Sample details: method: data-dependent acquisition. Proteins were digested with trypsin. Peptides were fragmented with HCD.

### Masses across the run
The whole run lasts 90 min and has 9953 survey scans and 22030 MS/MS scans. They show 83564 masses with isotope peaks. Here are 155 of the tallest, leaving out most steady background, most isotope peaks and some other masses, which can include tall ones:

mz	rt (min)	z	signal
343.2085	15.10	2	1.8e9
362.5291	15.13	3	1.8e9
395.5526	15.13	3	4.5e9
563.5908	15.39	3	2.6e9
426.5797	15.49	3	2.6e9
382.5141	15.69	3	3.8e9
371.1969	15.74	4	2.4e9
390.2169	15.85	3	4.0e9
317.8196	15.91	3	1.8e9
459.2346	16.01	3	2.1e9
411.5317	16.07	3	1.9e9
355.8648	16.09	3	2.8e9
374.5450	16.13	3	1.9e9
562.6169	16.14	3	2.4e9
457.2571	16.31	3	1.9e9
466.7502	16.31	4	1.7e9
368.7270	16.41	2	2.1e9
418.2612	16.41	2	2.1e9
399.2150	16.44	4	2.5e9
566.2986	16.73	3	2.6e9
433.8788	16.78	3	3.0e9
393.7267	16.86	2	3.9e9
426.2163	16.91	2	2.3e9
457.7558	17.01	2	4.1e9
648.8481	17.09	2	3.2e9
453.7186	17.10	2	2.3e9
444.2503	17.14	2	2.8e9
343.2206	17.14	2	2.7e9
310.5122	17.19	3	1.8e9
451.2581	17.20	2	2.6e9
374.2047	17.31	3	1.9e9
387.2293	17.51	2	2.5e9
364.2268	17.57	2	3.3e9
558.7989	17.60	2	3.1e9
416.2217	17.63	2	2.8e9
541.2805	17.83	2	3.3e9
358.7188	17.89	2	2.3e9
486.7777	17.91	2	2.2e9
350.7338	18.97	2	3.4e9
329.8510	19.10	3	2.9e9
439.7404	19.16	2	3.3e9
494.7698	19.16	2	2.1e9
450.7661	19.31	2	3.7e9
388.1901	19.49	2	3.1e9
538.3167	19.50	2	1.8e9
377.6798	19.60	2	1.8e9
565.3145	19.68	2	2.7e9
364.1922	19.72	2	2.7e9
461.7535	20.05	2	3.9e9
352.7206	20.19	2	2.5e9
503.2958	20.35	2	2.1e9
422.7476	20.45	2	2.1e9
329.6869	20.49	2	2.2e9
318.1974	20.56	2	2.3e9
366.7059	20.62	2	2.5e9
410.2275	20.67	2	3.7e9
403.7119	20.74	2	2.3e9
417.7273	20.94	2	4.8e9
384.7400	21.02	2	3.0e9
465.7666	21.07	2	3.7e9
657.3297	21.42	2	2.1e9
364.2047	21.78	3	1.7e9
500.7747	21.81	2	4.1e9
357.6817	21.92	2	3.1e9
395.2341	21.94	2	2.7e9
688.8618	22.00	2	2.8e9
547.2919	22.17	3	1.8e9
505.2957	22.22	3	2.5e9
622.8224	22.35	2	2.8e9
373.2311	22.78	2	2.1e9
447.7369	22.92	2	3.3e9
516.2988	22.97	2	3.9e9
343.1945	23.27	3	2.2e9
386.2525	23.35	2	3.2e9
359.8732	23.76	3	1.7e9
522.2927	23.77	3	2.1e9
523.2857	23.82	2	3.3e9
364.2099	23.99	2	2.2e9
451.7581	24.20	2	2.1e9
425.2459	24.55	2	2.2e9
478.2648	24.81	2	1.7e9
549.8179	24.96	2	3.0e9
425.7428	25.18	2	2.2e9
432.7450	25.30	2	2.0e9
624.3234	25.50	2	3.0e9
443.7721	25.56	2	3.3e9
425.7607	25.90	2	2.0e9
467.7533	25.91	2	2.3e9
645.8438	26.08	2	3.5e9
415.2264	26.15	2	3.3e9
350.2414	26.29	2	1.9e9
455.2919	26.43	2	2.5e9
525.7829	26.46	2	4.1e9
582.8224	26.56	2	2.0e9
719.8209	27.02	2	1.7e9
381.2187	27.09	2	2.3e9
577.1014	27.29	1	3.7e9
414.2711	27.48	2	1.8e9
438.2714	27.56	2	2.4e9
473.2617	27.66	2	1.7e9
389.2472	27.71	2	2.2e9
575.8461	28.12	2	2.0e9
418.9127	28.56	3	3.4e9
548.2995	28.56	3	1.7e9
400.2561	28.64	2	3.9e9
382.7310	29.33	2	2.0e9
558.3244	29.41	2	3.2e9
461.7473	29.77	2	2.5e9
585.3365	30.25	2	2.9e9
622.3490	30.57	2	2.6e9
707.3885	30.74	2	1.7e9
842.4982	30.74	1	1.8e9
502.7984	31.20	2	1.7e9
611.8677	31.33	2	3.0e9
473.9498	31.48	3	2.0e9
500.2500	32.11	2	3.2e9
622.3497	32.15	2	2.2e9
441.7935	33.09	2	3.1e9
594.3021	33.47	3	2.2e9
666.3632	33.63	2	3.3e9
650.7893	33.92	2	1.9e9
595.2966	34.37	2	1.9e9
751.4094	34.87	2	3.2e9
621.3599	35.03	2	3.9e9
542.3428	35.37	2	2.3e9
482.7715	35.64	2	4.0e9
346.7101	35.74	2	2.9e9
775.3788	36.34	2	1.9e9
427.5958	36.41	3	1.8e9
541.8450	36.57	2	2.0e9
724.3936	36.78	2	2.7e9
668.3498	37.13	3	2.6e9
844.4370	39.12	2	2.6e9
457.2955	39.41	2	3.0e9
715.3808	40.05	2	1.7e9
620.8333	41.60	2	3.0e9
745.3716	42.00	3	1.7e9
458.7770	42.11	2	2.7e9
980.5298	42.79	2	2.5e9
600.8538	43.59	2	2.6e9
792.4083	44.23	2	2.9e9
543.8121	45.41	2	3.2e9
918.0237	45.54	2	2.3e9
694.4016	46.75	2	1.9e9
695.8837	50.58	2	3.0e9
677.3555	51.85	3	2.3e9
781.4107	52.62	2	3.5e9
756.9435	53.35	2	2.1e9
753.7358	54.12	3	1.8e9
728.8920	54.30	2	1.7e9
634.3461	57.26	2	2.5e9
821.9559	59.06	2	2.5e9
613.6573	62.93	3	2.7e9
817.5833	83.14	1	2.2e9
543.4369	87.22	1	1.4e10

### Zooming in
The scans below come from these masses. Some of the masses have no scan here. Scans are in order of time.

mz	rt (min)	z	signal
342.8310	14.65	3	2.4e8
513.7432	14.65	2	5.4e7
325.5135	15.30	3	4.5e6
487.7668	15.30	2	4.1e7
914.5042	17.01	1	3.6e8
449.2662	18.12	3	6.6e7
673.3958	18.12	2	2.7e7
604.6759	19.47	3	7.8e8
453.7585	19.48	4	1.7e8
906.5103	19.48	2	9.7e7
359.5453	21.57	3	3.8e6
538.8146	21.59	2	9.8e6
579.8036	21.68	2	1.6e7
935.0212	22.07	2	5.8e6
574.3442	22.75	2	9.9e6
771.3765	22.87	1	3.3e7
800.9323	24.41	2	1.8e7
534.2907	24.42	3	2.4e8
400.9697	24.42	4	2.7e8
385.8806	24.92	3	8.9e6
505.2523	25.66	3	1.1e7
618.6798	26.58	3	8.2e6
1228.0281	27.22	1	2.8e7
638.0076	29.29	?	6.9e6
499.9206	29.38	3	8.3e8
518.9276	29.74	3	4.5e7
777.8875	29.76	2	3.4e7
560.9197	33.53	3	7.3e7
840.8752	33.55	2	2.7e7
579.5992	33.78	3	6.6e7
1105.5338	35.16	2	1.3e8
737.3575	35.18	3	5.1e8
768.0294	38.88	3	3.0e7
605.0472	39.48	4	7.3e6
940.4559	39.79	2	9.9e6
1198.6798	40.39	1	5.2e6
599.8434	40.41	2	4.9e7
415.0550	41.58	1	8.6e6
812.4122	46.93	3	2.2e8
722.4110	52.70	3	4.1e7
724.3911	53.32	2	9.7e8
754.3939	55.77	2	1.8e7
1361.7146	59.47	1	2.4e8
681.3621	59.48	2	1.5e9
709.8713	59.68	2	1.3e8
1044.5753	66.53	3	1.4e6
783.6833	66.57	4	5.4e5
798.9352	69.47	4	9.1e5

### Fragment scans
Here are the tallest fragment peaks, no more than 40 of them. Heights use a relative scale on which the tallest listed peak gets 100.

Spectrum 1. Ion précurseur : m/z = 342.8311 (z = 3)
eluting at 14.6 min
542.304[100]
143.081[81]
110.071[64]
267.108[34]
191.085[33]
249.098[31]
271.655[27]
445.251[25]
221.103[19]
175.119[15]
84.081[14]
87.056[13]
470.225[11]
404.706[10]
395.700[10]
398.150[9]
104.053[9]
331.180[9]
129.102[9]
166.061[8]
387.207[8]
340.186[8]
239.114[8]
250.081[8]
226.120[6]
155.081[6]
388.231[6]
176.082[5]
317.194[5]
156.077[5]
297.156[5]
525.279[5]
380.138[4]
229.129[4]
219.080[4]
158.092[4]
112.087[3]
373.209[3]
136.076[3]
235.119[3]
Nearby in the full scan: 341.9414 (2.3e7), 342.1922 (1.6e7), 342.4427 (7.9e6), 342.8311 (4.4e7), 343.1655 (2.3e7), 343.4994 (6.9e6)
Candidates:
1. SMEHPGAAAR (prob. 0.99)
Ion assignments:
  175.119 y1
  317.194 y3
  388.231 y4
  445.251 y5
  542.304 y6
  271.655 y6++
  340.186 y7++
  404.706 y8++
  470.225 y9++
  219.080 b2
  158.092 y1-NH3
  229.129 y2-NH3
  525.279 y6-NH3
  395.700 y8-H2O++
  191.085 a2
  143.081 internal AA
  155.081 internal PG
  226.120 internal PGA
  235.119 internal HP
  239.114 internal EH-CO
  249.098 internal EH-H2O
  267.108 internal EH
  297.156 internal PGAA
  380.138 internal MEH-H2O
  398.150 internal MEH
  104.053 imm(M)
  110.071 imm(H)
  112.087 imm(R-NH3)

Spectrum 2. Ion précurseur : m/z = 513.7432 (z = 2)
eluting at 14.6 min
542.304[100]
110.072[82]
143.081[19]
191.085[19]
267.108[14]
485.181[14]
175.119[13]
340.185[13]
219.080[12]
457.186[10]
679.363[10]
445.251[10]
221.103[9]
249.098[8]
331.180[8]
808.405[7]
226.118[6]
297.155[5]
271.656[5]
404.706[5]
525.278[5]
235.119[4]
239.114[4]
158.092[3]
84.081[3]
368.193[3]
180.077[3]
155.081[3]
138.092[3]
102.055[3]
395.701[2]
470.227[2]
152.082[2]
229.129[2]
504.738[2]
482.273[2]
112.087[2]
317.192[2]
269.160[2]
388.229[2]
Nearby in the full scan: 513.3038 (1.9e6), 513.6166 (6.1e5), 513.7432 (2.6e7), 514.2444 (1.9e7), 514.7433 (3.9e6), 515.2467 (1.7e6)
The same neutral mass as scan 1, at another charge and at about the same time. Shared peaks include scan 1's y3, y4, y5, y6, y6++, y7++, y8++ and y9++.
Candidates:
1. SMEHPGAAAR (prob. 0.99)
Ion assignments:
  175.119 y1
  317.192 y3
  388.229 y4
  445.251 y5
  542.304 y6
  271.656 y6++
  679.363 y7
  340.185 y7++
  808.405 y8
  404.706 y8++
  470.227 y9++
  219.080 b2
  485.181 b4
  158.092 y1-NH3
  229.129 y2-NH3
  525.278 y6-NH3
  395.701 y8-H2O++
  191.085 a2
  457.186 a4
  504.738 p-H2O++
  143.081 internal AA
  155.081 internal PG
  226.118 internal PGA
  235.119 internal HP
  239.114 internal EH-CO
  249.098 internal EH-H2O
  267.108 internal EH
  297.155 internal PGAA
  368.193 internal PGAAA
  102.055 imm(E)
  110.072 imm(H)
  112.087 imm(R-NH3)

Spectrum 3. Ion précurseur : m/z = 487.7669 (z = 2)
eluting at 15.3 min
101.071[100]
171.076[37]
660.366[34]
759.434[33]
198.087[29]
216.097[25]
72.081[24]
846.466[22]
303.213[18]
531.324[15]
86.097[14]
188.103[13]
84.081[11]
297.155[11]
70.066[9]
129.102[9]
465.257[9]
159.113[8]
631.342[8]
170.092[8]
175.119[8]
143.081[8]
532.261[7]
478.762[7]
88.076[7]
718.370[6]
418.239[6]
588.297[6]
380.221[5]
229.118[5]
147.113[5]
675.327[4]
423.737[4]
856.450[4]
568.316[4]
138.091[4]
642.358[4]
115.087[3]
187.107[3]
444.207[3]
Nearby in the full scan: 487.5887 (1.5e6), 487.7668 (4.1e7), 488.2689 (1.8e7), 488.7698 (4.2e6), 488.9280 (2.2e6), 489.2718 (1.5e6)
Candidates:
1. [Carbamidomethyl]-ASVEIDRK (prob. 0.85)
2. anything else (prob. 0.15)
Ion assignments:
  147.113 y1
  303.213 y2
  418.239 y3
  531.324 y4
  660.366 y5
  759.434 y6
  380.221 y6++
  846.466 y7
  423.737 y7++
  216.097 b2
  444.207 b4
  129.102 y1-H2O
  642.358 y5-H2O
  198.087 b2-H2O
  297.155 b3-H2O
  101.071 a1
  188.103 a2
  478.762 p-H2O++
  159.113 internal SV-CO
  187.107 internal SV
  229.118 internal VE
  72.081 imm(V)
  84.081 imm(K-NH3)
  86.097 imm(L/I)

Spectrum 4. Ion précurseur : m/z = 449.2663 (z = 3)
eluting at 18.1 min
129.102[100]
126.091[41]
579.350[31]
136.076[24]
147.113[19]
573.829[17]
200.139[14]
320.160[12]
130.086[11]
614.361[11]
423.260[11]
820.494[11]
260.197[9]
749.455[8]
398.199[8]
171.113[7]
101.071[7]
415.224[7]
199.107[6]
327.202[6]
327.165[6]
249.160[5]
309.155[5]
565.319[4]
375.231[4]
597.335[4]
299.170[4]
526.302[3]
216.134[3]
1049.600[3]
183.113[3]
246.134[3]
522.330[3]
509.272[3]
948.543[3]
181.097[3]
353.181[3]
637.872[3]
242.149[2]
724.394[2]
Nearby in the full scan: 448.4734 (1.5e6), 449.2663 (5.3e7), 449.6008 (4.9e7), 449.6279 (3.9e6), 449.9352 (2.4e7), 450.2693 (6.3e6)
Candidates:
1. AKPTQAK[Acetyl]GVYIK (prob. 0.90)
Ion assignments:
  147.113 y1
  260.197 y2
  423.260 y3
  522.330 y4
  579.350 y5
  749.455 y6
  375.231 y6++
  820.494 y7
  948.543 y8
  1049.600 y9
  573.829 y10++
  637.872 y11++
  200.139 b2
  526.302 b5
  597.335 b6
  299.170 b6++
  129.102 y1-H2O
  130.086 y1-NH3
  565.319 y10-NH3++
  183.113 b2-NH3
  509.272 b5-NH3
  171.113 internal PT-CO
  181.097 internal PT-H2O
  199.107 internal PT
  242.149 internal AK[Acetyl]
  309.155 internal PTQ-H2O
  320.160 internal GVY
  327.165 internal PTQ
  327.202 internal KPT
  101.071 imm(Q)
  126.091 imm(K(ac)-NH3)
  136.076 imm(Y)

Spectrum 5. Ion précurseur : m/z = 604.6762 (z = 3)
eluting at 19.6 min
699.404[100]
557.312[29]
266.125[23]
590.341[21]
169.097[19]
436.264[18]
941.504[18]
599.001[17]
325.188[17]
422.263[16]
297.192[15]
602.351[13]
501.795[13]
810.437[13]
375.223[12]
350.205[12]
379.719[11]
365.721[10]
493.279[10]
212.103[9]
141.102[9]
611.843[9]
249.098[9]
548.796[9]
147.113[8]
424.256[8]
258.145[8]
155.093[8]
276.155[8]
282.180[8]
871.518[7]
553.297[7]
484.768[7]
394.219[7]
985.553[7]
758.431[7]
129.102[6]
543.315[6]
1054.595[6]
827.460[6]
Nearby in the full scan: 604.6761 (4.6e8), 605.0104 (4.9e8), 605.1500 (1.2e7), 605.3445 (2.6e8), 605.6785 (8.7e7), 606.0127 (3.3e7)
Candidates:
1. HQKPVPALNQPGGIVEK (prob. 0.99)
Ion assignments:
  147.113 y1
  276.155 y2
  375.223 y3
  602.351 y6
  699.404 y7
  350.205 y7++
  827.460 y8
  941.504 y9
  1054.595 y10
  611.843 y12++
  266.125 b2
  394.219 b3
  590.341 b5
  758.431 b7
  379.719 b7++
  871.518 b8
  436.264 b8++
  985.553 b9
  493.279 b9++
  557.312 b10++
  129.102 y1-H2O
  258.145 y2-H2O
  810.437 y8-NH3
  249.098 b2-NH3
  484.768 b9-NH3++
  548.796 b10-NH3++
  599.001 p-NH3+++
  141.102 internal PA-CO
  169.097 internal PA
  212.103 internal PGG
  282.180 internal PAL
  325.188 internal PGGI
  424.256 internal PGGIV
  553.297 internal PGGIVE

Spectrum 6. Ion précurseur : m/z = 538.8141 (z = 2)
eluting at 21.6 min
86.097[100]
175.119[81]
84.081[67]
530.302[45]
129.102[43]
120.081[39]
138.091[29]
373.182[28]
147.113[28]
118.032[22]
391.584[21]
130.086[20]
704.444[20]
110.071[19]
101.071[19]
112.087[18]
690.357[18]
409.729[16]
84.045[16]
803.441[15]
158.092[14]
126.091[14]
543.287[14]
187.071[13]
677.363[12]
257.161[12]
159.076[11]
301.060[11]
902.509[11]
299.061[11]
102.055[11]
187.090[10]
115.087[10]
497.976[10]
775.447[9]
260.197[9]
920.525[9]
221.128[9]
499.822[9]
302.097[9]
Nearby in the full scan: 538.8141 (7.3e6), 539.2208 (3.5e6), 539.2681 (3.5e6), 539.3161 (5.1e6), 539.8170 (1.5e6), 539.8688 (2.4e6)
Candidates:
1. RTDK[Acetyl]FIVR (prob. 0.90)
Ion assignments:
  175.119 y1
  704.444 y5
  920.525 y7
  373.182 b3
  543.287 b4
  690.357 b5
  803.441 b6
  902.509 b7
  158.092 y1-NH3
  257.161 y2-NH3
  775.447 a6
  530.302 p-NH3++
  86.097 imm(L/I)
  112.087 imm(R-NH3)
  120.081 imm(F)
  126.091 imm(K(ac)-NH3)

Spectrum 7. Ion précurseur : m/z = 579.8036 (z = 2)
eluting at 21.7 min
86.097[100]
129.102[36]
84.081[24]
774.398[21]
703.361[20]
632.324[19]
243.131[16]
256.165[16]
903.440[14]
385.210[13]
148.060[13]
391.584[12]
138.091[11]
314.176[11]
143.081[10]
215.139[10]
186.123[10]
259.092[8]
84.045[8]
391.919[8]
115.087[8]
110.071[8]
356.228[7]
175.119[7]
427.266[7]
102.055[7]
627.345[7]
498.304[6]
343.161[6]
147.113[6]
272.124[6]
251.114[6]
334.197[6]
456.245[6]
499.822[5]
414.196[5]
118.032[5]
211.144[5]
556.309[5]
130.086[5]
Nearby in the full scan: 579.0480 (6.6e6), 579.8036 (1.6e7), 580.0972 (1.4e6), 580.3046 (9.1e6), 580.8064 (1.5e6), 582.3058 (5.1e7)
Candidates:
1. AAIEAAGGKIEE (prob. 0.99)
Ion assignments:
  148.060 y1
  632.324 y6
  703.361 y7
  774.398 y8
  903.440 y9
  143.081 b2
  256.165 b3
  385.210 b4
  456.245 b5
  259.092 y2-H2O
  115.087 a2
  186.123 internal GK
  272.124 internal EAA
  356.228 internal GGKI
  84.045 imm(E-H2O)
  84.081 imm(K-NH3)
  86.097 imm(L/I)
  102.055 imm(E)

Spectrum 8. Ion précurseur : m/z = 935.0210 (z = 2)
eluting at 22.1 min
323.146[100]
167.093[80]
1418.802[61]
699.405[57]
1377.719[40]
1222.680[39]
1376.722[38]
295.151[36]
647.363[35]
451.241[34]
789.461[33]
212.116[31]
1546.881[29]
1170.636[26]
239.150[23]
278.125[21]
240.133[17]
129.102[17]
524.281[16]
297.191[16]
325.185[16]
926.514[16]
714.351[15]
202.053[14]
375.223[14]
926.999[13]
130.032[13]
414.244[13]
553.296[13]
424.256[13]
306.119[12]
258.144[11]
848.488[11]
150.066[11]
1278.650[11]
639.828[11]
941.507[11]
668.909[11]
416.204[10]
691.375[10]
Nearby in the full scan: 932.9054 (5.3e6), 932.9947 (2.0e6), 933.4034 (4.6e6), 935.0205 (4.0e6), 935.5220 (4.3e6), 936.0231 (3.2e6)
Candidates:
1. H[Carbamidomethyl]QKPVPALNQPGGIVEK (prob. 0.30)
2. [Carbamidomethyl]-HQKPVPALNQPGGIVEK (prob. 0.05)
3. anything else (prob. 0.65)
Same sequence; the site is what is uncertain.
Ion assignments (top candidate):
  375.223 y3
  699.405 y7
  941.507 y9
  1222.680 y12
  1418.802 y14
  1546.881 y15
  323.146 b2
  451.241 b3
  647.363 b5
  1170.636 b10
  691.375 b13++
  129.102 y1-H2O
  258.144 y2-H2O
  306.119 b2-NH3
  167.093 a1
  295.151 a2
  926.514 p-NH3++
  325.185 internal PGGI
  424.256 internal PGGIV
  524.281 internal PALNQ
  553.296 internal PGGIVE

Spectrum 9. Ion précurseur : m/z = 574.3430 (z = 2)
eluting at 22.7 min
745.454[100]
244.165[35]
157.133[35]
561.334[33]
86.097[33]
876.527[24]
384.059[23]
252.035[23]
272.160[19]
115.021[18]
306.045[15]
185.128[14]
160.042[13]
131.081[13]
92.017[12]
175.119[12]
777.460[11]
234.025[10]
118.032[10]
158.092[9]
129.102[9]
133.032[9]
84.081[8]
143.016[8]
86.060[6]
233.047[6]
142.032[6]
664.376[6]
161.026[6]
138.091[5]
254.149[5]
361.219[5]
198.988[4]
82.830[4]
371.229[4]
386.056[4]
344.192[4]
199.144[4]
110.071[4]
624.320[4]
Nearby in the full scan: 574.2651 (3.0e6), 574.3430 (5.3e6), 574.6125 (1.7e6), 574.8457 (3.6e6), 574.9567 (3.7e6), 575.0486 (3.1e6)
Candidates:
1. [Carbamidomethyl]-TLVLYRPTK (prob. 0.30)
2. anything else (prob. 0.70)
Ion assignments:
  664.376 y5
  777.460 y6
  876.527 y7
  272.160 b2
  371.229 b3
  129.102 y1-H2O
  254.149 b2-H2O
  131.081 a1
  244.165 a2
  84.081 imm(K-NH3)
  86.097 imm(L/I)

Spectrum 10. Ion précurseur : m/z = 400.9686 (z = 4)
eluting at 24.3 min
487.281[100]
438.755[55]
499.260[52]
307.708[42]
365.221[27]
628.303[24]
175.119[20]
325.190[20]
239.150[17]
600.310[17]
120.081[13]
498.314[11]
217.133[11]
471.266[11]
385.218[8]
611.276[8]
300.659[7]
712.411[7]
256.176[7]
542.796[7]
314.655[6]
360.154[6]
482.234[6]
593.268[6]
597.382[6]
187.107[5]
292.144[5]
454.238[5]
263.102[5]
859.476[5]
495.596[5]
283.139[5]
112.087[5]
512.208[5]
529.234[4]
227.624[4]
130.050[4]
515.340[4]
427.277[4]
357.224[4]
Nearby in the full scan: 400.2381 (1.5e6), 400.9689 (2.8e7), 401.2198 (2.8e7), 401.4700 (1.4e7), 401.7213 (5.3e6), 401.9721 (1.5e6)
Candidates:
1. VRENEPFDVALRR (prob. 0.99)
Ion assignments:
  175.119 y1
  515.340 y4
  307.708 y5++
  365.221 y6++
  438.755 y7++
  487.281 y8++
  325.190 y8+++
  256.176 b2
  385.218 b3
  499.260 b4
  628.303 b5
  314.655 b5++
  427.277 y3-NH3
  498.314 y4-NH3
  597.382 y5-NH3
  712.411 y6-NH3
  859.476 y7-NH3
  542.796 y9-H2O++
  600.310 y10-NH3++
  239.150 b2-NH3
  120.081 b2-NH3++
  482.234 b4-NH3
  611.276 b5-NH3
  357.224 a3
  471.266 a4
  263.102 internal FD
  360.154 internal PFD
  529.234 internal RENE
  112.087 imm(R-NH3)

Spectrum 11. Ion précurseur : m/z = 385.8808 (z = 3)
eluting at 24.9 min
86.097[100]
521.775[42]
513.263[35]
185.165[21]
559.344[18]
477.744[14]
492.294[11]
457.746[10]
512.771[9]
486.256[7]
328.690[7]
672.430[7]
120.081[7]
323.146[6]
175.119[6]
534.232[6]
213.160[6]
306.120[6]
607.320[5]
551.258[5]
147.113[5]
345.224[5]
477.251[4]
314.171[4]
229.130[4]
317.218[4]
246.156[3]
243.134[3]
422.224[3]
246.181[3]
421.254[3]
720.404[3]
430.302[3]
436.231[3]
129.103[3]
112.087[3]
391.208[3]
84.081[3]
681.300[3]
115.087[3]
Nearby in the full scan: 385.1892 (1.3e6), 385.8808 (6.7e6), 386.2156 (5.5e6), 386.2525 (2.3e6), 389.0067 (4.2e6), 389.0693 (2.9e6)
Candidates: no peptide assigned

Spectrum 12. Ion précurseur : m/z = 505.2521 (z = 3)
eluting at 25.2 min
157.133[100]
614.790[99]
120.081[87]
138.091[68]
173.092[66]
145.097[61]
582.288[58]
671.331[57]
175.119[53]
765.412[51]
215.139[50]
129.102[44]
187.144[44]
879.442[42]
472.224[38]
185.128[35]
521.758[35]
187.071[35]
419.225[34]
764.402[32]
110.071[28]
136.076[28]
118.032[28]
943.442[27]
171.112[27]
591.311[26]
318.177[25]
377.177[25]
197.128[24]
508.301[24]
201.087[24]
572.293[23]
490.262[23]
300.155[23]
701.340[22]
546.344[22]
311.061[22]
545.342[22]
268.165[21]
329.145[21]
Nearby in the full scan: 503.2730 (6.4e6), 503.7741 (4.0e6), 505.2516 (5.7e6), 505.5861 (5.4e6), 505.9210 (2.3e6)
Candidates:
1. ATLGEVGNAEHM[Oxidation]LR (prob. 0.98)
Ion assignments:
  175.119 y1
  572.293 y4
  701.340 y5
  943.442 y8
  472.224 y8++
  521.758 y9++
  614.790 y11++
  671.331 y12++
  173.092 b2
  508.301 y4-CH4SO
  879.442 y8-CH4SO
  268.165 b3-H2O
  145.097 a2
  300.155 internal LGE
  110.071 imm(H)

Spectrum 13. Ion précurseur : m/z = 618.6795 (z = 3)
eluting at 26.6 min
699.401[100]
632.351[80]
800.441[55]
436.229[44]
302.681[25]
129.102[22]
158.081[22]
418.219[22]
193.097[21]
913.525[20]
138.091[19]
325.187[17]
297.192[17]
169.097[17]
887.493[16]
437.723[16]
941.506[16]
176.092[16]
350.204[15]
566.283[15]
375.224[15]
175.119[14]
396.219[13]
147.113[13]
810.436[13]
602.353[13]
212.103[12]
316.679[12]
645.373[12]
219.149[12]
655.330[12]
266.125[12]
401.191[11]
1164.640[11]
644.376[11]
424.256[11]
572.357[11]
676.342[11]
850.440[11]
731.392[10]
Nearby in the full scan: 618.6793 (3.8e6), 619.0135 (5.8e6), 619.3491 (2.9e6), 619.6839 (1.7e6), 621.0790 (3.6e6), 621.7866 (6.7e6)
Against scan 5, the neutral mass is about 42.01 Da heavier. Shared peaks include that scan's b2, y1, y3, y6, y7, y7++ and y9. Shifted by that mass: scan 5's b3 to 436.229, b5 to 632.351, b7 to 800.441, b8 to 913.525.
Candidates:
1. HQK[Acetyl]PVPALNQPGGIVEK (prob. 0.90)
Ion assignments:
  147.113 y1
  375.224 y3
  602.353 y6
  699.401 y7
  350.204 y7++
  941.506 y9
  266.125 b2
  436.229 b3
  632.351 b5
  316.679 b5++
  800.441 b7
  913.525 b8
  129.102 y1-H2O
  810.436 y8-NH3
  418.219 b3-H2O
  169.097 internal PA
  212.103 internal PGG
  325.187 internal PGGI
  424.256 internal PGGIV

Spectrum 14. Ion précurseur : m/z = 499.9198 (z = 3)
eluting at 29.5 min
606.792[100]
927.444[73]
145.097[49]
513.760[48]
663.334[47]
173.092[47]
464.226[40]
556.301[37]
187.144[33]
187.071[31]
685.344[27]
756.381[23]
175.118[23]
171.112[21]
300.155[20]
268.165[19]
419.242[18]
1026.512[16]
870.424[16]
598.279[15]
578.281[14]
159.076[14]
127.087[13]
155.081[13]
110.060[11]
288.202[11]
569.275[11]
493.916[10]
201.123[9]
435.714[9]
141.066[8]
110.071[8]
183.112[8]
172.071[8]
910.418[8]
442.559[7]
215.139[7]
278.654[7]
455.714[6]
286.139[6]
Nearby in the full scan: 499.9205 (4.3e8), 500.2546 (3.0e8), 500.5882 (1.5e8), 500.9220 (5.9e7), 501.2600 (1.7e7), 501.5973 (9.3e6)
Relative to scan 12, this peptide measures about 16.00 Da lighter. Recurring here: that scan's b2 and y1. Moved by the same mass, divided by the ion's charge: that scan's y4 to 556.301, y5 to 685.344, y8 to 927.444, y8++ to 464.226, y9++ to 513.760.
Candidates:
1. ATLGEVGNAEHMLR (prob. 0.99)
Ion assignments:
  175.118 y1
  288.202 y2
  419.242 y3
  556.301 y4
  278.654 y4++
  685.344 y5
  756.381 y6
  870.424 y7
  435.714 y7++
  927.444 y8
  464.226 y8++
  1026.512 y9
  513.760 y9++
  578.281 y10++
  606.792 y11++
  663.334 y12++
  442.559 y12+++
  173.092 b2
  910.418 y8-NH3
  455.714 y8-NH3++
  569.275 y10-H2O++
  598.279 y11-NH3++
  155.081 b2-H2O
  268.165 b3-H2O
  145.097 a2
  493.916 p-H2O+++
  159.076 internal GE-CO
  171.112 internal LG
  172.071 internal GN
  187.071 internal GE
  187.144 internal TL-CO
  215.139 internal TL
  286.139 internal GEV
  300.155 internal LGE
  110.071 imm(H)

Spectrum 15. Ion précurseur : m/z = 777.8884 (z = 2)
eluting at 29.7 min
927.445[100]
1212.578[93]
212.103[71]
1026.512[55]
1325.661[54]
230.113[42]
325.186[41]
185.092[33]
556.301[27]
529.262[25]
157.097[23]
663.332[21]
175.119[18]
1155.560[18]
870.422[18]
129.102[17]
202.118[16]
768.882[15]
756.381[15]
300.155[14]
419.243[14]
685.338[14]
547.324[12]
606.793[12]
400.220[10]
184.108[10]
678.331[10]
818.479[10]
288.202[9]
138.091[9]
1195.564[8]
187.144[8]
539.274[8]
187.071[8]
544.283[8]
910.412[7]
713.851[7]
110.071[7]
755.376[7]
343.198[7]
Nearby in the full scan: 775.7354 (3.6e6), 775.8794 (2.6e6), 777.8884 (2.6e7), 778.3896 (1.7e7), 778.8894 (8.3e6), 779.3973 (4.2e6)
Compared with scan 14, this peptide measures about 57.02 Da heavier. Shared peaks include scan 14's y2, y3, y4, y6, y8, y9, y11++ and y12++. Moved by the same mass: that scan's b2 to 230.113.
Candidates:
1. [Carbamidomethyl]-ATLGEVGNAEHMLR (prob. 0.90)
Ion assignments:
  175.119 y1
  288.202 y2
  419.243 y3
  556.301 y4
  756.381 y6
  927.445 y8
  1026.512 y9
  1155.560 y10
  1212.578 y11
  606.793 y11++
  1325.661 y12
  663.332 y12++
  713.851 y13++
  230.113 b2
  343.198 b3
  400.220 b4
  529.262 b5
  870.422 b9
  539.274 y4-NH3
  910.412 y8-NH3
  212.103 b2-H2O
  325.186 b3-H2O
  202.118 a2
  768.882 p-H2O++
  129.102 internal VG-CO
  157.097 internal VG
  187.071 internal GE
  300.155 internal LGE
  110.071 imm(H)

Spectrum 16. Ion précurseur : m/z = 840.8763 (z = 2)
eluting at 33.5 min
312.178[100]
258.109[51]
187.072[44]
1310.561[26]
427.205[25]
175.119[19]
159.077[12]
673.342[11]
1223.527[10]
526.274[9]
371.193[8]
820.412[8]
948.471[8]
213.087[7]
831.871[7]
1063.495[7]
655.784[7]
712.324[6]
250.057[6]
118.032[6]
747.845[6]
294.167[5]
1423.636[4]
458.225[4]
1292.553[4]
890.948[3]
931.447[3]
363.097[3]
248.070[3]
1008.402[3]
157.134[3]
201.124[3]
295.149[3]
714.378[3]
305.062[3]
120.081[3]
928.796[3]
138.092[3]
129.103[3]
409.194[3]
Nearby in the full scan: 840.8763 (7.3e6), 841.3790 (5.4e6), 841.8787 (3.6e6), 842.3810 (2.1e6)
Candidates:
1. DAALSC[Carbamidomethyl]DQFFVN[Deamidated]HR (prob. 0.99)
Ion assignments:
  175.119 y1
  312.178 y2
  427.205 y3
  526.274 y4
  673.342 y5
  820.412 y6
  948.471 y7
  1063.495 y8
  1223.527 y9
  1310.561 y10
  655.784 y10++
  1423.636 y11
  712.324 y11++
  747.845 y12++
  187.072 b2
  258.109 b3
  371.193 b4
  458.225 b5
  1008.402 b9
  294.167 y2-H2O
  295.149 y2-NH3
  409.194 y3-H2O
  931.447 y7-NH3
  1292.553 y10-H2O
  159.077 a2
  831.871 p-H2O++
  201.124 internal LS
  248.070 internal SC[Carbamidomethyl]
  363.097 internal SC[Carbamidomethyl]D
  120.081 imm(F)

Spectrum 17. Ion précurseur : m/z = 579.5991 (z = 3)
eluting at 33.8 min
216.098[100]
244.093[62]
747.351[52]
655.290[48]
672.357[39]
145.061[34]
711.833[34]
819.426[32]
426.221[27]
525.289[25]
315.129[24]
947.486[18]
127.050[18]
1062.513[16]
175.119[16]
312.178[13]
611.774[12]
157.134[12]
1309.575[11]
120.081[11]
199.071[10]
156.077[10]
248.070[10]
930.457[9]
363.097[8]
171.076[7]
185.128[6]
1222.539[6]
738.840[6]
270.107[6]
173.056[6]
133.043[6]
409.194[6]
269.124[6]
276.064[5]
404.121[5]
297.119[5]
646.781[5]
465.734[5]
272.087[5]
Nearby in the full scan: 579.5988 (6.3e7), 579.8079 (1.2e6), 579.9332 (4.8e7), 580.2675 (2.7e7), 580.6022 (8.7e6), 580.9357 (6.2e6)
Candidates:
1. [Carbamidomethyl]-DAALSC[Carbamidomethyl]DQFFVNHR (prob. 0.70)
2. D[Carbamidomethyl]AALSC[Carbamidomethyl]DQFFVNHR (prob. 0.20)
Same sequence; the site is what is uncertain.
Ion assignments (top candidate):
  175.119 y1
  312.178 y2
  426.221 y3
  525.289 y4
  672.357 y5
  819.426 y6
  947.486 y7
  1062.513 y8
  1222.539 y9
  611.774 y9++
  1309.575 y10
  655.290 y10++
  711.833 y11++
  747.351 y12++
  173.056 b1
  244.093 b2
  315.129 b3
  409.194 y3-NH3
  930.457 y7-NH3
  465.734 y7-NH3++
  646.781 y10-NH3++
  738.840 y12-NH3++
  297.119 b3-H2O
  145.061 a1
  216.098 a2
  157.134 internal AL-CO
  185.128 internal AL
  248.070 internal SC[Carbamidomethyl]
  276.064 internal C[Carbamidomethyl]D
  363.097 internal SC[Carbamidomethyl]D
  404.121 internal C[Carbamidomethyl]DQ
  120.081 imm(F)
  133.043 imm(C(cam))

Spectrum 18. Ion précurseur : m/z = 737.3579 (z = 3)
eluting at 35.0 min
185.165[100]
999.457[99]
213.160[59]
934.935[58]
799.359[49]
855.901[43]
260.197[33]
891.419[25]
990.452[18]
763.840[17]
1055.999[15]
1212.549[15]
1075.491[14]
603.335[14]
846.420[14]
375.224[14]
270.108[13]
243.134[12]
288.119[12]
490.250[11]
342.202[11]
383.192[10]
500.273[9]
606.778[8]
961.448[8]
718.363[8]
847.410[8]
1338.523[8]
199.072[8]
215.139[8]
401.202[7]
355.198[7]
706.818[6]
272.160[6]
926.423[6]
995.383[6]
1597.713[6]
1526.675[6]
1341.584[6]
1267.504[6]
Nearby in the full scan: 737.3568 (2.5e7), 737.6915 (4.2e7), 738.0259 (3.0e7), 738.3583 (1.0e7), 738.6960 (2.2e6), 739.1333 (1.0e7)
Candidates:
1. VLESAIANAEHNDGADIDDLK (prob. 0.99)
Ion assignments:
  260.197 y2
  375.224 y3
  490.250 y4
  603.335 y5
  718.363 y6
  846.420 y8
  961.448 y9
  1075.491 y10
  1212.549 y11
  606.778 y11++
  1341.584 y12
  706.818 y13++
  1526.675 y14
  763.840 y14++
  1597.713 y15
  799.359 y15++
  855.901 y16++
  891.419 y17++
  934.935 y18++
  999.457 y19++
  1055.999 y20++
  213.160 b2
  342.202 b3
  500.273 b5
  926.423 y18-NH3++
  990.452 y19-H2O++
  185.165 a2
  215.139 internal LE-CO
  243.134 internal LE
  270.108 internal ESA-H2O
  272.160 internal SAI
  288.119 internal ESA
  401.202 internal LESA

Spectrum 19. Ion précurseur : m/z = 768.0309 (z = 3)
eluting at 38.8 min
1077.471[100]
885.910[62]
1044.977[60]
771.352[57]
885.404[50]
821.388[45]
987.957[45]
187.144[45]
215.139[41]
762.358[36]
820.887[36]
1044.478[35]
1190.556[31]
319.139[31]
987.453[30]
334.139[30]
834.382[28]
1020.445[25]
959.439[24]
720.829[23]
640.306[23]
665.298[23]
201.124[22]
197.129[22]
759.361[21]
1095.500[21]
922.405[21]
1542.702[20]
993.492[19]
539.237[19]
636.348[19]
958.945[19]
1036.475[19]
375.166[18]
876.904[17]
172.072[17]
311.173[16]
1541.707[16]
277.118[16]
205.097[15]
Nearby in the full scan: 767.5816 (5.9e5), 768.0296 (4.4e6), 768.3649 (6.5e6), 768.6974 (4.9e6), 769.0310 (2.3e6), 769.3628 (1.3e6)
Candidates:
1. LTNGFEVTSYIGGEGHNLQEH (prob. 0.99)
Ion assignments:
  640.306 y5
  834.382 y7
  1020.445 y9
  1077.471 y10
  539.237 y10++
  1190.556 y11
  720.829 y13++
  1541.707 y14
  771.352 y14++
  820.887 y15++
  885.404 y16++
  958.945 y17++
  987.453 y18++
  1044.478 y19++
  215.139 b2
  759.361 y6-H2O
  876.904 y16-NH3++
  197.129 b2-H2O
  311.173 b3-H2O
  1095.500 b10-NH3
  187.144 a2
  762.358 p-NH3+++
  172.072 internal NG
  201.124 internal VT
  205.097 internal GF
  277.118 internal FE
  319.139 internal NGF
  334.139 internal GFE
  821.388 y15++ isotope
  885.910 y16++ isotope
  959.439 y17++ isotope
  987.957 y18++ isotope
  1044.977 y19++ isotope
  1542.702 y14 isotope

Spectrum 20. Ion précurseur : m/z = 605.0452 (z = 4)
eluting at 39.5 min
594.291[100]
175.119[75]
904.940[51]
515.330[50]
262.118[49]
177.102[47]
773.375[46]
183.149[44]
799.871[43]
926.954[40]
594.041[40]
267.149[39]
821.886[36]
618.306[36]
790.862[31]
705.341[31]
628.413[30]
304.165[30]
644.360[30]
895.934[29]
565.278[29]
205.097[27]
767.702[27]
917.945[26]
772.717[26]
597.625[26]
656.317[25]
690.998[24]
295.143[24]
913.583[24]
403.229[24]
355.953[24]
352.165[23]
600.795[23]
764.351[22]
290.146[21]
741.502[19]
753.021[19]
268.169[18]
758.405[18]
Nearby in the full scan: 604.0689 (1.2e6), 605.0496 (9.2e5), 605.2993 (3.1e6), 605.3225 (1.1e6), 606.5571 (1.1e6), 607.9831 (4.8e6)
Candidates:
1. VGFFNPIASEKEEGTRLDLDR plus an aluminium ion in place of three protons (+23.958 Da), site not determined (prob. 0.40)
2. anything else (prob. 0.60)
Ion assignments:
  175.119 y1
  290.146 y2
  403.229 y3
  821.886 y14++
  926.954 y16++
  618.306 y16+++
  656.317 y17+++
  705.341 y18+++
  773.375 y20+++
  304.165 b3
  565.278 b5
  917.945 y16-H2O++
  600.795 p-NH3++++
  352.165 internal GFF

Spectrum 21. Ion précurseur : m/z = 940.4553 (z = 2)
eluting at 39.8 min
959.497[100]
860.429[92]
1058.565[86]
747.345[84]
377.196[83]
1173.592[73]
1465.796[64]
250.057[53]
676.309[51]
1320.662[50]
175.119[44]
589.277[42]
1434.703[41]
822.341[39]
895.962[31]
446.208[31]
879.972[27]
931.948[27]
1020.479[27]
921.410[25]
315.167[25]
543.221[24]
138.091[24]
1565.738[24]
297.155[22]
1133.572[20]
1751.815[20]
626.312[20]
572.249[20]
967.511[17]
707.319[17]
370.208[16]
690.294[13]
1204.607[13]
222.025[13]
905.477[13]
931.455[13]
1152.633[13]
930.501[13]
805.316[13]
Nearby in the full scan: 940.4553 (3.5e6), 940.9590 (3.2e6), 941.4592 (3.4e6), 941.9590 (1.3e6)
Candidates:
1. KGEMNFDVVIASPDAMR (prob. 0.99)
Ion assignments:
  175.119 y1
  377.196 y3
  589.277 y5
  676.309 y6
  747.345 y7
  860.429 y8
  959.497 y9
  1058.565 y10
  1173.592 y11
  1320.662 y12
  1434.703 y13
  1565.738 y14
  1751.815 y16
  315.167 b3
  446.208 b4
  707.319 b6
  822.341 b7
  921.410 b8
  1020.479 b9
  1133.572 b10
  1204.607 b11
  572.249 y5-NH3
  297.155 b3-H2O
  543.221 b5-NH3
  690.294 b6-NH3
  805.316 b7-NH3
  931.455 p-H2O++
  931.948 p-NH3++

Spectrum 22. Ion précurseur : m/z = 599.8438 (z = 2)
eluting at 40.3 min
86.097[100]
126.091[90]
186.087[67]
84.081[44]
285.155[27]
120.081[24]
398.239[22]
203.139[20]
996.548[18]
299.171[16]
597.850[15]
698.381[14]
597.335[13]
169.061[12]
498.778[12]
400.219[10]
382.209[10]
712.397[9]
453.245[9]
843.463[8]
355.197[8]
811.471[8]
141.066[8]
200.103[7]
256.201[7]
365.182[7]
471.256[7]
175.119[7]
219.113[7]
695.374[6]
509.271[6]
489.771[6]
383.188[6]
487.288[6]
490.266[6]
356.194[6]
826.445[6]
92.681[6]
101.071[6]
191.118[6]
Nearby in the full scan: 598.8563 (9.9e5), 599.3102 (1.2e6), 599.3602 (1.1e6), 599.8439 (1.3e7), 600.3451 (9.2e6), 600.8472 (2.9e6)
Candidates:
1. ANLTAQINK[Acetyl]LA (prob. 0.90)
Ion assignments:
  203.139 y2
  487.288 y4
  186.087 b2
  299.171 b3
  400.219 b4
  471.256 b5
  712.397 b7
  826.445 b8
  996.548 b9
  498.778 b9++
  169.061 b2-NH3
  382.209 b4-H2O
  383.188 b4-NH3
  453.245 b5-H2O
  695.374 b7-NH3
  489.771 b9-H2O++
  490.266 b9-NH3++
  200.103 internal AQ
  285.155 internal NK[Acetyl]
  356.194 internal QIN
  398.239 internal INK[Acetyl]
  86.097 imm(L/I)
  101.071 imm(Q)
  126.091 imm(K(ac)-NH3)

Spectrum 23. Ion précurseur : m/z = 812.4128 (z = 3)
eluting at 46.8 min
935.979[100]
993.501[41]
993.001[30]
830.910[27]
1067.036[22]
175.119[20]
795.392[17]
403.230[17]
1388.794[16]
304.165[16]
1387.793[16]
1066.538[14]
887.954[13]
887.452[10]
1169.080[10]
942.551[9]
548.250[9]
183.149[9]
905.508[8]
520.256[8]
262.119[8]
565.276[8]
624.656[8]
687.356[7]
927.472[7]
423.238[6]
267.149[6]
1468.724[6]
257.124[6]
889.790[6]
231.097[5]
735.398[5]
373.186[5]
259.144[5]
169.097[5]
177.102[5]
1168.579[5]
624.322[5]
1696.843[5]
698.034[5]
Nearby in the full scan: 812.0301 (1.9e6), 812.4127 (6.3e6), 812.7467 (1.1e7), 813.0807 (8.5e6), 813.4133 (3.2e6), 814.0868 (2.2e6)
Candidates:
1. VGFFNPIASEK[Acetyl]EEGTRLDLDR (prob. 0.75)
2. anything else (prob. 0.25)
Ion assignments:
  175.119 y1
  403.230 y3
  687.356 y11++
  795.392 y13++
  830.910 y14++
  887.452 y15++
  935.979 y16++
  993.001 y17++
  1066.538 y18++
  1168.579 y20++
  304.165 b3
  565.276 b5
  927.472 y16-NH3++
  548.250 b5-NH3
  262.119 internal FN
  887.954 y15++ isotope
  993.501 y17++ isotope
  1067.036 y18++ isotope
  1169.080 y20++ isotope

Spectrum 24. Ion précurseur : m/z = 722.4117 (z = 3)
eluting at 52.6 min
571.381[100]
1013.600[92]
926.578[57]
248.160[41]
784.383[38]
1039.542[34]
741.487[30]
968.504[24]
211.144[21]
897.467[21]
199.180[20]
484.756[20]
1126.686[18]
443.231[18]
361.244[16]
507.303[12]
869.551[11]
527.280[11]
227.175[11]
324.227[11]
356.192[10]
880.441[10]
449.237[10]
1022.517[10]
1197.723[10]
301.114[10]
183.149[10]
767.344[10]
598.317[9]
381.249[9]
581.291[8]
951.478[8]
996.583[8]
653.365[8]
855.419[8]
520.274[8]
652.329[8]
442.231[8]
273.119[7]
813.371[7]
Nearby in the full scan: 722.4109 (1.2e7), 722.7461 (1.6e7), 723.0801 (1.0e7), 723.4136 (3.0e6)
Candidates:
1. LLDNAAADLAAISGQK[Acetyl]PLITK (prob. 0.90)
Ion assignments:
  248.160 y2
  361.244 y3
  571.381 y5
  741.487 y6
  869.551 y7
  1013.600 y9
  507.303 y9++
  1126.686 y10
  1197.723 y11
  227.175 b2
  527.280 b5
  598.317 b6
  784.383 b8
  897.467 b9
  968.504 b10
  1039.542 b11
  581.291 b6-NH3
  652.329 b7-NH3
  880.441 b9-NH3
  951.478 b10-NH3
  1022.517 b11-NH3
  199.180 a2
  183.149 internal PL-CO
  211.144 internal PL
  273.119 internal SGQ
  301.114 internal DNA
  324.227 internal PLI
  356.192 internal GQK[Acetyl]
  381.249 internal K[Acetyl]PL

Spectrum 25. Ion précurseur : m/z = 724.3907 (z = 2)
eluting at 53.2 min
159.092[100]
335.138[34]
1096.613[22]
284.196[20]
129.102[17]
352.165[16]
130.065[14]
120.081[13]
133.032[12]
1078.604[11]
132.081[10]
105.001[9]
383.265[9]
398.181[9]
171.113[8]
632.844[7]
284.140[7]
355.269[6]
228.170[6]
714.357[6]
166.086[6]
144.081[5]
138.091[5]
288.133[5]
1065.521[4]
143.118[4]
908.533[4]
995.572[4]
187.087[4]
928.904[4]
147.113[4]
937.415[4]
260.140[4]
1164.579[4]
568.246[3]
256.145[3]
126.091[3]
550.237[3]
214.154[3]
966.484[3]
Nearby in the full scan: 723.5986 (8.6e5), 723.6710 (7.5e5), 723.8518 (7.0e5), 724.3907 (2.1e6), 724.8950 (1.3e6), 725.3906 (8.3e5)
Candidates:
1. LGIVKPWNSTWF (prob. 0.99)
Ion assignments:
  166.086 y1
  352.165 y2
  937.415 y7
  1065.521 y8
  1164.579 y9
  171.113 b2
  284.196 b3
  383.265 b4
  908.533 b8
  995.572 b9
  1096.613 b10
  1078.604 b10-H2O
  632.844 b11-H2O++
  143.118 a2
  355.269 a4
  228.170 internal VK
  256.145 internal PW-CO
  260.140 internal TW-CO
  284.140 internal PW
  288.133 internal TW
  398.181 internal PWN
  120.081 imm(F)
  159.092 imm(W)

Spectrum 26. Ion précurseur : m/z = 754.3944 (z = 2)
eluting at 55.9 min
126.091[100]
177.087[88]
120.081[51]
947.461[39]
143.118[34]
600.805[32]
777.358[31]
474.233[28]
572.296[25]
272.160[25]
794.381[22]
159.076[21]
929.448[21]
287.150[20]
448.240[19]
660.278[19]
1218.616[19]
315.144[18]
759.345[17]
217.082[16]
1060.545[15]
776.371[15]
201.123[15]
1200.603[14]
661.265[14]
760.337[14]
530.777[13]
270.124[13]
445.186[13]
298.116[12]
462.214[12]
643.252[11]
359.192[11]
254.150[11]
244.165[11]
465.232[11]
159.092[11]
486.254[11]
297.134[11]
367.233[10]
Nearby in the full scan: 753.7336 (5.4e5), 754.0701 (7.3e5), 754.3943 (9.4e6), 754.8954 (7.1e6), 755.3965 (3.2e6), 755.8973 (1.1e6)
Candidates:
1. QWFTDVK[Acetyl]ITGISA (prob. 0.90)
Ion assignments:
  177.087 y2
  448.240 y5
  315.144 b2
  462.214 b3
  777.358 b6
  947.461 b7
  474.233 b7++
  1060.545 b8
  530.777 b8++
  1218.616 b10
  159.076 y2-H2O
  272.160 y3-H2O
  297.134 b2-H2O
  298.116 b2-NH3
  445.186 b3-NH3
  660.278 b5-H2O
  661.265 b5-NH3
  759.345 b6-H2O
  760.337 b6-NH3
  929.448 b7-H2O
  465.232 b7-H2O++
  572.296 b9-H2O++
  1200.603 b10-H2O
  600.805 b10-H2O++
  287.150 a2
  201.123 internal IS
  217.082 internal TD
  359.192 internal TGIS
  486.254 internal TDVK[Acetyl]
  120.081 imm(F)
  126.091 imm(K(ac)-NH3)
  143.118 imm(K(ac))
  159.092 imm(W)

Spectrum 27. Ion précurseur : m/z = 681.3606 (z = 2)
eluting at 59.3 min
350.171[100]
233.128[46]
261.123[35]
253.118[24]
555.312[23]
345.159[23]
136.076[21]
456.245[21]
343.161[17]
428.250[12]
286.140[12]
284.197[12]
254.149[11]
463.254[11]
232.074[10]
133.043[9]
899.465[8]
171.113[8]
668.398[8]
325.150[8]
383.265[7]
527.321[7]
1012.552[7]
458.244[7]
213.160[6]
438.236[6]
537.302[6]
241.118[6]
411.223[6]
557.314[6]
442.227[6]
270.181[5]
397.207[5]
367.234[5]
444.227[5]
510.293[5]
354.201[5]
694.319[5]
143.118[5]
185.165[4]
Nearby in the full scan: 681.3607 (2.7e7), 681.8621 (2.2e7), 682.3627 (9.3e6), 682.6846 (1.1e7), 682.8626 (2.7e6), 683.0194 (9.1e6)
Candidates:
1. GDLGLVIAC[Carbamidomethyl]LPYA (prob. 0.99)
Ion assignments:
  253.118 y2
  350.171 y3
  463.254 y4
  694.319 y6
  286.140 b3
  343.161 b4
  456.245 b5
  555.312 b6
  668.398 b7
  899.465 b9
  1012.552 b10
  325.150 b4-H2O
  438.236 b5-H2O
  537.302 b6-H2O
  428.250 a5
  527.321 a6
  143.118 internal LG-CO
  171.113 internal LG
  185.165 internal LV-CO
  213.160 internal LV
  232.074 internal AC[Carbamidomethyl]
  233.128 internal PY-CO
  261.123 internal PY
  270.181 internal GLV
  284.197 internal LGL
  345.159 internal IAC[Carbamidomethyl]
  383.265 internal LGLV
  444.227 internal VIAC[Carbamidomethyl]
  458.244 internal IAC[Carbamidomethyl]L
  133.043 imm(C(cam))
  136.076 imm(Y)

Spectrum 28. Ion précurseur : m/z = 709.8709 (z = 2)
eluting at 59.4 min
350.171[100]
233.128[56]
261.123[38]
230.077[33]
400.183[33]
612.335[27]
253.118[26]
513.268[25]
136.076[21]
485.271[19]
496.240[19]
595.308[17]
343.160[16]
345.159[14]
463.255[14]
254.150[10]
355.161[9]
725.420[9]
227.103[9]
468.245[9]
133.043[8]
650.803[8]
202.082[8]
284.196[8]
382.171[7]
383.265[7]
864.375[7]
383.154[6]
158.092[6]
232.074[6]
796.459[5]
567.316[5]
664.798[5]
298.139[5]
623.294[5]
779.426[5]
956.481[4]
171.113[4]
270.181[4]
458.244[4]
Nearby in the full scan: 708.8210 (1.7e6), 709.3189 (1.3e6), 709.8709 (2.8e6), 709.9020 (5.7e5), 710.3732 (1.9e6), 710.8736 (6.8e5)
Candidates:
1. GD[Carbamidomethyl]LGLVIAC[Carbamidomethyl]LPYA (prob. 0.40)
2. [Carbamidomethyl]-GDLGLVIAC[Carbamidomethyl]LPYA (prob. 0.30)
3. anything else (prob. 0.30)
Same sequence; the site is what is uncertain.
Ion assignments (top candidate):
  253.118 y2
  350.171 y3
  463.255 y4
  230.077 b2
  343.160 b3
  400.183 b4
  513.268 b5
  612.335 b6
  725.420 b7
  796.459 b8
  956.481 b9
  382.171 b4-H2O
  202.082 a2
  485.271 a5
  171.113 internal LG
  232.074 internal AC[Carbamidomethyl]
  233.128 internal PY-CO
  261.123 internal PY
  270.181 internal GLV
  284.196 internal LGL
  345.159 internal IAC[Carbamidomethyl]
  383.265 internal LGLV
  458.244 internal IAC[Carbamidomethyl]L
  133.043 imm(C(cam))
  136.076 imm(Y)

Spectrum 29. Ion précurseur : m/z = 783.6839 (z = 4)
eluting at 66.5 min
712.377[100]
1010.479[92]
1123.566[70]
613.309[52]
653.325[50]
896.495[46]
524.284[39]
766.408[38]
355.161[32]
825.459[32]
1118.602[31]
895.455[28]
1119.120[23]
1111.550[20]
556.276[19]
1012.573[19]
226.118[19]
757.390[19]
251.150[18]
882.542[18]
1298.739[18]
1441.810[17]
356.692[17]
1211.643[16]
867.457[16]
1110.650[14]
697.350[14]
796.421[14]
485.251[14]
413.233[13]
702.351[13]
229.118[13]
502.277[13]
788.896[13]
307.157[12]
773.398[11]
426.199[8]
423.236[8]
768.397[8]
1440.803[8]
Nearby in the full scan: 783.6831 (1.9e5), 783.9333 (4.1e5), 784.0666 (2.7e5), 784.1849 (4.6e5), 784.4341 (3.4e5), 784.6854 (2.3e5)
Candidates:
1. HIYAQVIAPNGSEVLVAASTVEKAIAE[Dehydrated]QLK (prob. 0.30)
2. anything else (prob. 0.70)
Ion assignments:
  882.542 y8
  1110.650 y10
  1298.739 y12
  1440.803 y14
  1118.602 y22++
  251.150 b2
  485.251 b4
  613.309 b5
  307.157 b5++
  712.377 b6
  356.692 b6++
  825.459 b7
  413.233 b7++
  896.495 b8

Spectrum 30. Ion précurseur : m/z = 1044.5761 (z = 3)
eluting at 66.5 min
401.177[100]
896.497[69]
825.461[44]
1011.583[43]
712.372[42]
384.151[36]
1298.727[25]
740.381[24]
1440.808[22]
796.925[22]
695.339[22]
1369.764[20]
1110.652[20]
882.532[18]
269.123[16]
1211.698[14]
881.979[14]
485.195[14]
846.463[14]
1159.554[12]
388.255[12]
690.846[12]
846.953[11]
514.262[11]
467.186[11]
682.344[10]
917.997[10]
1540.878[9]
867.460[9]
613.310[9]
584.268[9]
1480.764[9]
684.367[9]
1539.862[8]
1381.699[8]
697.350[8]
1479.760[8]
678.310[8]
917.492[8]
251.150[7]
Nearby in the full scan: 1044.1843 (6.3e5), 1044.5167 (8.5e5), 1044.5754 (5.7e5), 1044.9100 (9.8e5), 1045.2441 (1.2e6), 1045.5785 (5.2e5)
Candidates:
1. HIYAQVIAPNGSEVLVAASTVEKAIAE[Dehydrated]QLK (prob. 0.55)
2. HIYAQVIAPNGSEVLVAASTVE[Dehydrated]KAIAEQLK (prob. 0.05)
3. anything else (prob. 0.40)
Same sequence; the site is what is uncertain.
Ion assignments (top candidate):
  388.255 y3
  882.532 y8
  1011.583 y9
  1110.652 y10
  1211.698 y11
  1298.727 y12
  1369.764 y13
  1440.808 y14
  1539.862 y15
  251.150 b2
  613.310 b5
  712.372 b6
  825.461 b7
  896.497 b8
  690.846 b13++
  1479.760 b14
  740.381 b14++
  796.925 b15++
  846.463 b16++
  881.979 b17++
  917.492 b18++
  269.123 internal PNG
  485.195 internal PNGSE
  584.268 internal PNGSEV
  917.997 b18++ isotope
  1480.764 b14 isotope
  1540.878 y15 isotope

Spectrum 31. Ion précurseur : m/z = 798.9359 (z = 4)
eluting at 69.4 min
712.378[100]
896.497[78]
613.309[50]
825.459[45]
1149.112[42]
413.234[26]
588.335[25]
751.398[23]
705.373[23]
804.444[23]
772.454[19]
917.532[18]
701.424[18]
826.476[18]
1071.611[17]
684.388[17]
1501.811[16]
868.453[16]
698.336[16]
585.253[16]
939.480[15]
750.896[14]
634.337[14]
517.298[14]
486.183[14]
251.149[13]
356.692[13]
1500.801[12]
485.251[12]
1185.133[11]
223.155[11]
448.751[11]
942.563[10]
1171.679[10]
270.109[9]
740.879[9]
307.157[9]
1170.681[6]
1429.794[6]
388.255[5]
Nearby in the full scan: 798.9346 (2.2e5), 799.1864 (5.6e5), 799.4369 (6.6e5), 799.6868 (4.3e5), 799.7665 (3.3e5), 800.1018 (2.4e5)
Candidates:
1. HIYAQVIAPNGSEVLVAASTVEK[Carbamyl]AIAEQLK (prob. 0.30)
2. anything else (prob. 0.70)
Ion assignments:
  388.255 y3
  517.298 y4
  588.335 y5
  701.424 y6
  772.454 y7
  1171.679 y10
  1501.811 y14
  1149.112 y22++
  251.149 b2
  485.251 b4
  613.309 b5
  307.157 b5++
  712.378 b6
  356.692 b6++
  825.459 b7
  413.234 b7++
  896.497 b8
  448.751 b8++
  684.388 y6-NH3
  223.155 a2

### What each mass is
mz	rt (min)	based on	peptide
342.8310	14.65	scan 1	SMEHPGAAAR
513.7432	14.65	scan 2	SMEHPGAAAR
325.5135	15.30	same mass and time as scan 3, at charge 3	[Carbamidomethyl]-ASVEIDRK
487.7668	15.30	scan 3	[Carbamidomethyl]-ASVEIDRK
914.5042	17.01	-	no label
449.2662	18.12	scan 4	AKPTQAK[Acetyl]GVYIK
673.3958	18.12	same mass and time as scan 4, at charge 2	AKPTQAK[Acetyl]GVYIK
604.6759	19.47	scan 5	HQKPVPALNQPGGIVEK
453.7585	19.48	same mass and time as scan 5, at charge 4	HQKPVPALNQPGGIVEK
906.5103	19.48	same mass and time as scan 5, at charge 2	HQKPVPALNQPGGIVEK
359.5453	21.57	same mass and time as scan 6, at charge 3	RTDK[Acetyl]FIVR
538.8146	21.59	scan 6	RTDK[Acetyl]FIVR
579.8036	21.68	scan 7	AAIEAAGGKIEE
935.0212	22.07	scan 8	H[Carbamidomethyl]QKPVPALNQPGGIVEK (only a guess)
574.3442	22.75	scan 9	[Carbamidomethyl]-TLVLYRPTK (only a guess)
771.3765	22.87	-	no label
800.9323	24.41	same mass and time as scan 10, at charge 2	VRENEPFDVALRR
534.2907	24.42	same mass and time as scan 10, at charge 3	VRENEPFDVALRR
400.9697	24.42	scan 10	VRENEPFDVALRR
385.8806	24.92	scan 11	no label
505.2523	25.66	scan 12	ATLGEVGNAEHM[Oxidation]LR
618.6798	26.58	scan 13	HQK[Acetyl]PVPALNQPGGIVEK
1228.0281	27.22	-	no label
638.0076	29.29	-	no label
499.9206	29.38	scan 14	ATLGEVGNAEHMLR
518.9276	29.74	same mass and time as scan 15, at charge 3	[Carbamidomethyl]-ATLGEVGNAEHMLR
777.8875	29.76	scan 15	[Carbamidomethyl]-ATLGEVGNAEHMLR
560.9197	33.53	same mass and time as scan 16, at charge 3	DAALSC[Carbamidomethyl]DQFFVN[Deamidated]HR
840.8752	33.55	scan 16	DAALSC[Carbamidomethyl]DQFFVN[Deamidated]HR
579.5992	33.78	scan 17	[Carbamidomethyl]-DAALSC[Carbamidomethyl]DQFFVNHR (site uncertain)
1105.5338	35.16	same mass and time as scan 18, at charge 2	VLESAIANAEHNDGADIDDLK
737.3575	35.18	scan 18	VLESAIANAEHNDGADIDDLK
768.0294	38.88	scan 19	LTNGFEVTSYIGGEGHNLQEH
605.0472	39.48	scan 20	VGFFNPIASEKEEGTRLDLDR with an aluminium ion in place of three protons (+23.958 Da) (unlocalised) (only a guess)
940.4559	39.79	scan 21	KGEMNFDVVIASPDAMR
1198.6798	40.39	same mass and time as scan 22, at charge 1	ANLTAQINK[Acetyl]LA
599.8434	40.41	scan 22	ANLTAQINK[Acetyl]LA
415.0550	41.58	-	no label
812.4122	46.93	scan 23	VGFFNPIASEK[Acetyl]EEGTRLDLDR (uncertain)
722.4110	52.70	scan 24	LLDNAAADLAAISGQK[Acetyl]PLITK
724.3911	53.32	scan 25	LGIVKPWNSTWF
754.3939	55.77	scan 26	QWFTDVK[Acetyl]ITGISA
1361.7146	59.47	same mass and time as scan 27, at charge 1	GDLGLVIAC[Carbamidomethyl]LPYA
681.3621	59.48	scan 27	GDLGLVIAC[Carbamidomethyl]LPYA
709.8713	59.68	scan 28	GD[Carbamidomethyl]LGLVIAC[Carbamidomethyl]LPYA (only a guess)
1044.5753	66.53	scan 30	HIYAQVIAPNGSEVLVAASTVEKAIAE[Dehydrated]QLK (uncertain)
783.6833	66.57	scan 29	HIYAQVIAPNGSEVLVAASTVEKAIAE[Dehydrated]QLK (only a guess)
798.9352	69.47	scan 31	HIYAQVIAPNGSEVLVAASTVEK[Carbamyl]AIAEQLK (only a guess)